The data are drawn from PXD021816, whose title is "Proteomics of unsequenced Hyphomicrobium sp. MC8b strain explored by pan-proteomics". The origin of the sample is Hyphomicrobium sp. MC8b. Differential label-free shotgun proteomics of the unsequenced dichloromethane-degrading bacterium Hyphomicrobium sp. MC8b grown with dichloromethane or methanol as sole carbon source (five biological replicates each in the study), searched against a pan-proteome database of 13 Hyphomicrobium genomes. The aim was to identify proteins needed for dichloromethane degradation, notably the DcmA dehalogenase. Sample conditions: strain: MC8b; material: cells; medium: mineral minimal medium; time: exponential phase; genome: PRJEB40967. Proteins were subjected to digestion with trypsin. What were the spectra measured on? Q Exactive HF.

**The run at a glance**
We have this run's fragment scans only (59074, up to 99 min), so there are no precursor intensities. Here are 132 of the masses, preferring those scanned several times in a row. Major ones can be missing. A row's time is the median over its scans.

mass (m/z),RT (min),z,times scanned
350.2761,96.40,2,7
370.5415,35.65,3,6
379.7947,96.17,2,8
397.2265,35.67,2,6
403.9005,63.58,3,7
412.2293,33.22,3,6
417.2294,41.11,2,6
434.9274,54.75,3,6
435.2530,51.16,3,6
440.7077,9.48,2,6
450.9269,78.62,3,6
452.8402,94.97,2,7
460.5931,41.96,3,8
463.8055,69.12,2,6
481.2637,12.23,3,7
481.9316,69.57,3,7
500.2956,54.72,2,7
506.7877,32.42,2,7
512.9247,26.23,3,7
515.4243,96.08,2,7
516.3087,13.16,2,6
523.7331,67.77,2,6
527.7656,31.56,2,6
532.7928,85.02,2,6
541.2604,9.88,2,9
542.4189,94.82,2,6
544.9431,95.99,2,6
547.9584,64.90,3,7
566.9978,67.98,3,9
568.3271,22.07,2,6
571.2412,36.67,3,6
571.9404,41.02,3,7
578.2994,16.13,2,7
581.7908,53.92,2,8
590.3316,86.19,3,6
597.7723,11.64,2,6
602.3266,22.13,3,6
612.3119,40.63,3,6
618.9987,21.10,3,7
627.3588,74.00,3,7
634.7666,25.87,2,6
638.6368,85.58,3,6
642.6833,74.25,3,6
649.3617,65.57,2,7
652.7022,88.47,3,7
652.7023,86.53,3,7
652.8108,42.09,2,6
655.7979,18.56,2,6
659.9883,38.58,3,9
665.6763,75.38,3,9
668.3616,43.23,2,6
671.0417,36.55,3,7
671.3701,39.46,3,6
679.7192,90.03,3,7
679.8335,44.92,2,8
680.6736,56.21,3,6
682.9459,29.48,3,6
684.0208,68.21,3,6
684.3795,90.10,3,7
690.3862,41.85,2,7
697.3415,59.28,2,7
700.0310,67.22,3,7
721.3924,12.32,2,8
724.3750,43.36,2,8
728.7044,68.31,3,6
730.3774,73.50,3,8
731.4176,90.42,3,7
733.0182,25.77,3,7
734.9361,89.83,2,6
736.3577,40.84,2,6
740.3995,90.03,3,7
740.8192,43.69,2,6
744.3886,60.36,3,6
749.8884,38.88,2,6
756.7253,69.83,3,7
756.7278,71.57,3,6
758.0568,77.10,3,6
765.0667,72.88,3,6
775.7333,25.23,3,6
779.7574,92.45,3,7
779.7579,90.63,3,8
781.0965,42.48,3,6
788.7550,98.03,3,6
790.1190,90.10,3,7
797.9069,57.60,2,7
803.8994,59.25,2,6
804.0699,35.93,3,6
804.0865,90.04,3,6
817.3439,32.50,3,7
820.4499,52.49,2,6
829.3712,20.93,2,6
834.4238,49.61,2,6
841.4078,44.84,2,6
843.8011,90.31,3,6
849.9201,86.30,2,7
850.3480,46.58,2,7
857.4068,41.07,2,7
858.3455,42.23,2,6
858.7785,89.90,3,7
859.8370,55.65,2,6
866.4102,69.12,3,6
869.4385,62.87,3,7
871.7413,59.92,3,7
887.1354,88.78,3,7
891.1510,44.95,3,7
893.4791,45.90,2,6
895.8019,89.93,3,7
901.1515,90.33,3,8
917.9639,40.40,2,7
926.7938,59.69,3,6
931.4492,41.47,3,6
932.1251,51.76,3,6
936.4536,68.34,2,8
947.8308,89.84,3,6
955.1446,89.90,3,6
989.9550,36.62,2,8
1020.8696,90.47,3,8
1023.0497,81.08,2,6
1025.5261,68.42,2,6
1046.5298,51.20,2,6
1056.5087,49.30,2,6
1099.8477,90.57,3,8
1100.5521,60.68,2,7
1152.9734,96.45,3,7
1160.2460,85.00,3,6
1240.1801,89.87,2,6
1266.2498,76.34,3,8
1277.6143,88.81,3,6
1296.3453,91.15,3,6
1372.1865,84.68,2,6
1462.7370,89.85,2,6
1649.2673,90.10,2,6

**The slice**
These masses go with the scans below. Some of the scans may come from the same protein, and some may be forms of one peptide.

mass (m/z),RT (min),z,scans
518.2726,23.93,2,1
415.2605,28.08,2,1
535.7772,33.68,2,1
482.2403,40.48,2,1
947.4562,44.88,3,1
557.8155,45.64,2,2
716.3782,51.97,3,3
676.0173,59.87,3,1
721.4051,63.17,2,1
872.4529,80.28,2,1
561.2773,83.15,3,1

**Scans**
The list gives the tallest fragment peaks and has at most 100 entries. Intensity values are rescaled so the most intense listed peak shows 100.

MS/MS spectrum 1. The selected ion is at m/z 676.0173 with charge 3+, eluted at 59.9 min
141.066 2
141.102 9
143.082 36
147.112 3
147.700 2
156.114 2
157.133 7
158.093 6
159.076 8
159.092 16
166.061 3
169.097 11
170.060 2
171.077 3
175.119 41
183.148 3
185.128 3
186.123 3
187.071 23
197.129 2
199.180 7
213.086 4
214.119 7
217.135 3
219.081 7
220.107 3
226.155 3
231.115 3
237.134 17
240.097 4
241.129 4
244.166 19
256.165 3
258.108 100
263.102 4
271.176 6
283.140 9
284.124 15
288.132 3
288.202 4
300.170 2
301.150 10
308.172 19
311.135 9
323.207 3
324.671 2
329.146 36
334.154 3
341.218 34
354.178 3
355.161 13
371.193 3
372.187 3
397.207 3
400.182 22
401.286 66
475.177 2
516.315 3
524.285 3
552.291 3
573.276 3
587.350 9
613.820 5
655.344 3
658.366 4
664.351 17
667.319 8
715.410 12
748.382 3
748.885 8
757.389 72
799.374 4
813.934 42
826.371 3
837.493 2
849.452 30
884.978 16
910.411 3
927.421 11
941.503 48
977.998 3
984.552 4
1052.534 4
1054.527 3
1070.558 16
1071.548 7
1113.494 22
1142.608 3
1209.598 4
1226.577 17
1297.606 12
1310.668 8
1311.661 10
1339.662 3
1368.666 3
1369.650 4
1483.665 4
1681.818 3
Best match: AADAAIWTREPEQADLIR, high, 99%
Ions assigned: 175.119 y1, 288.202 y2, 401.286 y3, 516.315 y4, 587.350 y5, 715.410 y6, 941.503 y8, 664.351 y11^2, 757.389 y12^2, 813.934 y13^2, 849.452 y14^2, 884.978 y15^2, 977.998 y17^2, 143.082 b2, 258.108 b3, 329.146 b4, 400.182 b5, 158.093 y1-17, 271.176 y2-17, 1052.534 y9-18, 1310.668 y11-17, 655.344 y11-18^2, 748.382 y12-18^2, 748.885 y12-17^2, 240.097 b3-18, 311.135 b4-18, 301.150 a4, 372.187 a5, 157.133 int AI-28, 159.076 int AD-28, 185.128 int AI, 187.071 int AD, 256.165 int AAI, 288.132 int WT, 300.170 int IW, 355.161 int PEQ, 371.193 int DAAI, 573.276 int WTRE, 159.092 Imm-W, 1311.661 y11-17+i

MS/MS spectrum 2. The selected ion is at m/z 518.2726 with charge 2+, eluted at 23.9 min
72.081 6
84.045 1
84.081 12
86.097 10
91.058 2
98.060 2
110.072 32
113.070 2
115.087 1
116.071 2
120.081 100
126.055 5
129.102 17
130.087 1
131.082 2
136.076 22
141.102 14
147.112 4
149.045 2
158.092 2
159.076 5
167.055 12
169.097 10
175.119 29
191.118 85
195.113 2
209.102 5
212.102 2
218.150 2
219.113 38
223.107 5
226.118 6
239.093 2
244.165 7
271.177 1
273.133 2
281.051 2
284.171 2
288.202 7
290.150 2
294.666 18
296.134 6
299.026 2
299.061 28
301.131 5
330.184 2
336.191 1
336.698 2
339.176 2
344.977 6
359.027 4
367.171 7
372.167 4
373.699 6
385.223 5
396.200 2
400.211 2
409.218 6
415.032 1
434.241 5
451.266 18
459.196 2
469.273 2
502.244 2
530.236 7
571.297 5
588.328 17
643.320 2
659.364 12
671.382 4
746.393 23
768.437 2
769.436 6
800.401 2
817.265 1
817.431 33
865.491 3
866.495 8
Best match: AFASAHYLR, high, 99%
Ions assigned: 175.119 y1, 288.202 y2, 451.266 y3, 588.328 y4, 294.666 y4^2, 659.364 y5, 330.184 y5^2, 746.393 y6, 373.699 y6^2, 817.431 y7, 409.218 y7^2, 219.113 b2, 290.150 b3, 158.092 y1-17, 271.177 y2-17, 434.241 y3-17, 571.297 y4-17, 800.401 y7-17, 400.211 y7-18^2, 191.118 a2, 131.082 int AS-28, 159.076 int AS, 209.102 int AH, 273.133 int HY-28, 296.134 int SAH, 301.131 int HY, 367.171 int ASAH, 372.167 int AHY, 459.196 int SAHY, 86.097 Imm-L/I, 110.072 Imm-H, 120.081 Imm-F, 136.076 Imm-Y

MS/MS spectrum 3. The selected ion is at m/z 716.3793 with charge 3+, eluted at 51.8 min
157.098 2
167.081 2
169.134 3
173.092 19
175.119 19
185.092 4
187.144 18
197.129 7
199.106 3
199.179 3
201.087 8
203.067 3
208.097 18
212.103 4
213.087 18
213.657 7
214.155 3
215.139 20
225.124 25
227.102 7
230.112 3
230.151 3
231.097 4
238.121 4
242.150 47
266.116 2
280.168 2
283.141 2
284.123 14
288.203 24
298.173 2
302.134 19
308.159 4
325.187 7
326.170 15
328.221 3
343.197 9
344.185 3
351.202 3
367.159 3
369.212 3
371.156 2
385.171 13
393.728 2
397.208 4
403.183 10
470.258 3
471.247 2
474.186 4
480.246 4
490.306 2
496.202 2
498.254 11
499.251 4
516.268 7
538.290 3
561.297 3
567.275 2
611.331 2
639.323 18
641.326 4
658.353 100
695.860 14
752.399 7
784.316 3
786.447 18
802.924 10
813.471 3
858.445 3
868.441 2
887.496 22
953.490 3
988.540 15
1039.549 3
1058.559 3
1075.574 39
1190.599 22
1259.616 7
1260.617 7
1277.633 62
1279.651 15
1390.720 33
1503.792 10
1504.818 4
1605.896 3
Best match: not identified

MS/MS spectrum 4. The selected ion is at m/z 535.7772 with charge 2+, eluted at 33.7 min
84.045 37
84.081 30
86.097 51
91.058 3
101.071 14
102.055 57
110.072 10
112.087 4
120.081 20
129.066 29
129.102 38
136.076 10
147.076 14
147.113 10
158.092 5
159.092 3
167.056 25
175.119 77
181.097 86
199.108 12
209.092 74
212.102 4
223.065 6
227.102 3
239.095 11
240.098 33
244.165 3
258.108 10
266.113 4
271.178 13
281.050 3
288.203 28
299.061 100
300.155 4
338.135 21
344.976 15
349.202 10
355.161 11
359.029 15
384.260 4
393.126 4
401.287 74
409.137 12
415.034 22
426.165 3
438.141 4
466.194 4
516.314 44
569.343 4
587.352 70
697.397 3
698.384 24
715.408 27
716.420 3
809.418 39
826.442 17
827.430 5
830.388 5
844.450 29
Against scan 1, the neutral mass is about 955.49 Da lighter. The peaks in common include scan 1's y1, y2, y3, y4, y5 and y6.
Best match: EPEQADLIR, high, 99%
Ions assigned: 175.119 y1, 288.203 y2, 401.287 y3, 516.314 y4, 587.352 y5, 715.408 y6, 844.450 y7, 227.102 b2, 158.092 y1-17, 271.178 y2-17, 384.260 y3-17, 569.343 y5-18, 697.397 y6-18, 698.384 y6-17, 349.202 y6-18^2, 826.442 y7-18, 827.430 y7-17, 209.092 b2-18, 338.135 b3-18, 466.194 b4-18, 102.055 a1, 199.108 a2, 240.098 int EQ-18, 258.108 int EQ, 300.155 int ADL, 355.161 int PEQ, 84.045 Imm-E-18, 86.097 Imm-L/I, 101.071 Imm-Q, 112.087 Imm-R-17

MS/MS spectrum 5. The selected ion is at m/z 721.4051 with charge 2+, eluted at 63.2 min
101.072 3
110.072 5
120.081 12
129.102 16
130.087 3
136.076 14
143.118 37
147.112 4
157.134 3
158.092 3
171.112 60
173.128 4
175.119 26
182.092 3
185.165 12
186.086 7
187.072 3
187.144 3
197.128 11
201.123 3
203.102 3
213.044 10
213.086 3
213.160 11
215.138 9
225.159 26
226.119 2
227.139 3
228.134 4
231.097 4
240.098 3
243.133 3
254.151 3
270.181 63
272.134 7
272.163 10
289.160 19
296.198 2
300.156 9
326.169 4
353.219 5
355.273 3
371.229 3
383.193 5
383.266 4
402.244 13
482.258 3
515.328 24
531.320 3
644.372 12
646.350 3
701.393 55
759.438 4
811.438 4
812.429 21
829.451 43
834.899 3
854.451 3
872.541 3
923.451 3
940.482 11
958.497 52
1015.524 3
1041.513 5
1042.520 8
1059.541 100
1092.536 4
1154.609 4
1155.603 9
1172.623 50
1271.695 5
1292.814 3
Best match: GLVLTEQGELLNR, high, 99%
Ions assigned: 175.119 y1, 289.160 y2, 402.244 y3, 515.328 y4, 644.372 y5, 701.393 y6, 829.451 y7, 958.497 y8, 1059.541 y9, 1172.623 y10, 1271.695 y11, 171.112 b2, 270.181 b3, 383.266 b4, 158.092 y1-17, 272.134 y2-17, 811.438 y7-18, 812.429 y7-17, 940.482 y8-18, 1042.520 y9-17, 1154.609 y10-18, 1155.603 y10-17, 143.118 a2, 185.165 int LV-28, 186.086 int QG, 187.072 int GE, 187.144 int LT-28, 197.128 int LT-18, 203.102 int TE-28, 213.086 int TE-18, 213.160 int LV, 215.138 int LT, 228.134 int LN, 231.097 int TE, 243.133 int EL, 300.156 int GEL, 101.072 Imm-Q

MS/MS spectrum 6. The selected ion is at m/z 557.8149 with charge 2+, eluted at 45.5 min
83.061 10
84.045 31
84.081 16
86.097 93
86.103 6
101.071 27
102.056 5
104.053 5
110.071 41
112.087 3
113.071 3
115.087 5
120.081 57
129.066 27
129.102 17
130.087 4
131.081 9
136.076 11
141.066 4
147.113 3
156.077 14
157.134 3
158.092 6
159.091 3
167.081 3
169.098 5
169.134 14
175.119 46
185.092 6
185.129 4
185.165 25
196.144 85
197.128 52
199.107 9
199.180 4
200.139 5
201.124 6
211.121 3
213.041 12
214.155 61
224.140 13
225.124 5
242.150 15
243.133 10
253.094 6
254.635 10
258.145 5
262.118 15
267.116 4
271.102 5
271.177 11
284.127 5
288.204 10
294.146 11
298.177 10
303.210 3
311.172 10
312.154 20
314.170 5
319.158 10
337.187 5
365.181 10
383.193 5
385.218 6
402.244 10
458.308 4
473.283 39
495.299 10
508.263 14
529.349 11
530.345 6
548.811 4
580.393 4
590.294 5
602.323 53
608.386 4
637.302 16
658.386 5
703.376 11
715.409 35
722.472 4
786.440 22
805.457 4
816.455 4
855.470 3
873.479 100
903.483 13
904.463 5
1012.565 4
Best match: QISALEANLR, high, 99%
Ions assigned: 175.119 y1, 288.204 y2, 402.244 y3, 473.283 y4, 602.323 y5, 715.409 y6, 786.440 y7, 873.479 y8, 242.150 b2, 158.092 y1-17, 271.177 y2-17, 385.218 y3-17, 855.470 y8-18, 224.140 b2-18, 225.124 b2-17, 311.172 b3-18, 312.154 b3-17, 383.193 b4-17, 495.299 b5-18, 101.071 a1, 214.155 a2, 548.811 precursor-18^2, 157.134 int AL-28, 185.129 int AL, 201.124 int IS, 243.133 int LE, 314.170 int ALE, 84.045 Imm-E-18, 86.097 Imm-L/I, 102.056 Imm-E, 112.087 Imm-R-17

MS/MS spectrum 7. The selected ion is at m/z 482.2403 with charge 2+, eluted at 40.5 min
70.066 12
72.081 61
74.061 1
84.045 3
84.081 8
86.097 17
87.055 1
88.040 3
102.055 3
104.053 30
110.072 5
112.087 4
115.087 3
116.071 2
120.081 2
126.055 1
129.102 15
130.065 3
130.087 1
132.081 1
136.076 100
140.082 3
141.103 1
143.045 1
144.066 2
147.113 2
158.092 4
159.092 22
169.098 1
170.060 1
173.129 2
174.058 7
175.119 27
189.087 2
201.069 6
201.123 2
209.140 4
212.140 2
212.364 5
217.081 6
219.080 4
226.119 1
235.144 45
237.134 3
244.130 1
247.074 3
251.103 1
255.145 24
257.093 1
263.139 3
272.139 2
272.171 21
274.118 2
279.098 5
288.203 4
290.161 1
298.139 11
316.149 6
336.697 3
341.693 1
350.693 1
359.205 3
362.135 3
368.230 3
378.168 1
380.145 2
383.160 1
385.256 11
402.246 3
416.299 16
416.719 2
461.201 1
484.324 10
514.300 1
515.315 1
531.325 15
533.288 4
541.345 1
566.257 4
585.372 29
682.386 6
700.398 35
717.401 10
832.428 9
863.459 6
Best match: MDWDKLR, high, 99%
Ions assigned: 175.119 y1, 288.203 y2, 416.299 y3, 531.325 y4, 717.401 y5, 359.205 y5^2, 832.428 y6, 416.719 y6^2, 247.074 b2, 158.092 y1-17, 514.300 y4-17, 350.693 y5-17^2, 219.080 a2, 84.081 Imm-K-17, 86.097 Imm-L/I, 88.040 Imm-D, 104.053 Imm-M, 112.087 Imm-R-17, 159.092 Imm-W
Probable co-eluting peptide: VYDTVIPR (2+, m/z 481.77): 263.139 b2, 272.171 y2, 378.168 b3, 385.256 y3, 484.324 y4, 585.372 y5, 700.398 y6, 863.459 y7

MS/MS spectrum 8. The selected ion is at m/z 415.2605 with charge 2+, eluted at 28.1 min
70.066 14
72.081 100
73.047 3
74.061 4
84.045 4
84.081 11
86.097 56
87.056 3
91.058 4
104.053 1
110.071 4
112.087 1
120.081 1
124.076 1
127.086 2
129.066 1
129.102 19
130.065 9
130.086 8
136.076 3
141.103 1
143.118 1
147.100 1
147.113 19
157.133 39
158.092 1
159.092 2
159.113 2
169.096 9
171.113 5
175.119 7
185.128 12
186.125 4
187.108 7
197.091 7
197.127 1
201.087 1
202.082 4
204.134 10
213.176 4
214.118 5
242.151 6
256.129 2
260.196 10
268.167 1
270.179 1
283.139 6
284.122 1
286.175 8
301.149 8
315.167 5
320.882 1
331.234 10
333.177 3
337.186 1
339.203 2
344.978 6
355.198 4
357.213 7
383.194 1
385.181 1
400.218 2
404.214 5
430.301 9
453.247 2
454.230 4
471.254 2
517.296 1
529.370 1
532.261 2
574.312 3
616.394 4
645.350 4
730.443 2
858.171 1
Best match: VNSVVAIK, high, 99%
Ions assigned: 147.113 y1, 260.196 y2, 331.234 y3, 430.301 y4, 529.370 y5, 730.443 y7, 214.118 b2, 301.149 b3, 400.218 b4, 129.102 y1-18, 130.086 y1-17, 357.213 y7-17^2, 197.091 b2-17, 283.139 b3-18, 284.122 b3-17, 383.194 b4-17, 186.125 a2, 143.118 int VA-28, 157.133 int AI-28, 159.113 int SV-28, 169.096 int SV-18, 171.113 int VA, 185.128 int AI, 187.108 int SV, 202.082 int NS, 268.167 int SVV-18, 270.179 int VVA, 286.175 int SVV, 72.081 Imm-V, 84.081 Imm-K-17, 86.097 Imm-L/I, 87.056 Imm-N

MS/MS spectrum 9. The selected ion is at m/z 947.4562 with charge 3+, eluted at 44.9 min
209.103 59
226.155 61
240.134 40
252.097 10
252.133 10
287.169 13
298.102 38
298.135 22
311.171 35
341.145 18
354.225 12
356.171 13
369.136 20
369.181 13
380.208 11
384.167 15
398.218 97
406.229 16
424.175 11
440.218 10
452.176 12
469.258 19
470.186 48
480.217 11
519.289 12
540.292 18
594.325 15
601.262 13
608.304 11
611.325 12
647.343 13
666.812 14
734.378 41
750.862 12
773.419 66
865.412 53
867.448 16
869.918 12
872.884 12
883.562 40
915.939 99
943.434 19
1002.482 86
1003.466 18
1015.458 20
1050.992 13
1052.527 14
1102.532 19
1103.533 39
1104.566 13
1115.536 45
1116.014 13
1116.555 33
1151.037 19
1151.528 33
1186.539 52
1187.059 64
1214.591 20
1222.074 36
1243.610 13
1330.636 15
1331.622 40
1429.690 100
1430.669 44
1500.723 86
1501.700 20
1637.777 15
Best match: IFHAAAEAGSFTHAGEQLHMSQSAVSR, high, 99%
Ions assigned: 519.289 y5, 647.343 y6, 734.378 y7, 865.412 y8, 1002.482 y9, 1243.610 y11, 1429.690 y13, 1500.723 y14, 750.862 y14^2, 1637.777 y15, 869.918 y16^2, 943.434 y17^2, 1050.992 y20^2, 1115.536 y21^2, 1151.037 y22^2, 1186.539 y23^2, 1222.074 y24^2, 398.218 b3, 469.258 b4, 540.292 b5, 611.325 b6, 1102.532 b11, 380.208 b3-18, 209.103 int HA, 356.171 int FHA

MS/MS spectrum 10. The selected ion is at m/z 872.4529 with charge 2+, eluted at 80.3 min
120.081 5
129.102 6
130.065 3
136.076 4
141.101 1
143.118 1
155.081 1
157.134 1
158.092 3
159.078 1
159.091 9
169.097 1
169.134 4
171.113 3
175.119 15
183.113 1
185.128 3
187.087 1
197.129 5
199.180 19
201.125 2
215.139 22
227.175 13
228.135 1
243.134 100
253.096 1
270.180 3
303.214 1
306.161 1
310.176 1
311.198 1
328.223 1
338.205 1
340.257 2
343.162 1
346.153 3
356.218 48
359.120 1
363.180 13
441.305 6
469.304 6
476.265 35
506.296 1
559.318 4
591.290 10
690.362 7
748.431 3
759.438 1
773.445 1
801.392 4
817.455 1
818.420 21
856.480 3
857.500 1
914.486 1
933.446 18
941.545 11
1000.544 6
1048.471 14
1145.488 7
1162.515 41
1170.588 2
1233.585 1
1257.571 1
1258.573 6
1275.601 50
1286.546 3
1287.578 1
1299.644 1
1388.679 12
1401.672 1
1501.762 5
Best match: VE[+14.0157]LILNDDQVDIGMR, fairly high, 90%
Ions assigned: 175.119 y1, 306.161 y2, 363.180 y3, 476.265 y4, 591.290 y5, 690.362 y6, 818.420 y7, 933.446 y8, 1048.471 y9, 1162.515 y10, 1275.601 y11, 1388.679 y12, 1501.762 y13, 243.134 b2, 356.218 b3, 469.304 b4, 158.092 y1-17, 346.153 y3-17, 801.392 y7-17, 1145.488 y10-17, 1258.573 y11-17, 338.205 b3-18, 215.139 a2, 328.223 a3, 441.305 a4, 143.118 int IG-28, 171.113 int IG, 199.180 int LI-28, 227.175 int LI, 228.135 int LN, 340.257 int LIL, 343.162 int LND, 359.120 int DDQ

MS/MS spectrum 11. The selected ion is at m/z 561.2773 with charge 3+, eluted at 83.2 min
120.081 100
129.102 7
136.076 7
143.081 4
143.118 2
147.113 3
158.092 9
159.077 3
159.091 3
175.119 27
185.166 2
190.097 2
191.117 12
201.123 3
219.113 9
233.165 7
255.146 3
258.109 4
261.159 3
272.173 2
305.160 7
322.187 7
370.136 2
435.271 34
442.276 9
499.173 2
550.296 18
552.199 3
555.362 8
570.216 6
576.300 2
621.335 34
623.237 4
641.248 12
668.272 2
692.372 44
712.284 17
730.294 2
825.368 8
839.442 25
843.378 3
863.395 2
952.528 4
Best match: AGTGGDEAALFAADLFR, high, 99%
Ions assigned: 175.119 y1, 322.187 y2, 435.271 y3, 550.296 y4, 621.335 y5, 692.372 y6, 839.442 y7, 952.528 y8, 730.294 b9, 843.378 b10, 158.092 y1-17, 305.160 y2-17, 570.216 b7-18, 641.248 b8-18, 712.284 b9-18, 825.368 b10-18, 143.081 int AA, 159.077 int GT, 191.117 int FA-28, 219.113 int FA, 233.165 int LF-28, 258.109 int AAD, 261.159 int LF, 120.081 Imm-F

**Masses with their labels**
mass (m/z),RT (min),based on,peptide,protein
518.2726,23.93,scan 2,AFASAHYLR,"a variant or close relative of DNA-binding transcriptional regulator, LysR family (A0A1I7NT43)"
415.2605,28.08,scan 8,VNSVVAIK,"DNA-binding transcriptional regulator, LysR family (A0A1I7NT43)"
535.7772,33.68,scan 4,EPEQADLIR,"DNA-binding transcriptional regulator, LysR family (A0A1I7NT43)"
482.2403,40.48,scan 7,MDWDKLR,"DNA-binding transcriptional regulator, LysR family (A0A1I7NT43)"
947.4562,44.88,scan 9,IFHAAAEAGSFTHAGEQLHMSQSAVSR,"DNA-binding transcriptional regulator, LysR family (A0A1I7NT43)"
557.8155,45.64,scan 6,QISALEANLR,"DNA-binding transcriptional regulator, LysR family (A0A1I7NT43)"
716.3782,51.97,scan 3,unknown,-
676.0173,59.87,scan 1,AADAAIWTREPEQADLIR,"DNA-binding transcriptional regulator, LysR family (A0A1I7NT43)"
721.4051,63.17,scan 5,GLVLTEQGELLNR,"DNA-binding transcriptional regulator, LysR family (A0A1I7NT43)"
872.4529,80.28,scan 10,VE[+14.0157]LILNDDQVDIGMR,"DNA-binding transcriptional regulator, LysR family (A0A1I7NT43)"
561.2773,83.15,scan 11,AGTGGDEAALFAADLFR,prfA

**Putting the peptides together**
- Scans 1, 2, 4, 5, 6, 7, 8, 9 and 10: 9 peptides of DNA-binding transcriptional regulator, LysR family (SAMN04488557_3368, A0A1I7NT43, Hyphomicrobium facile) or of its close relatives.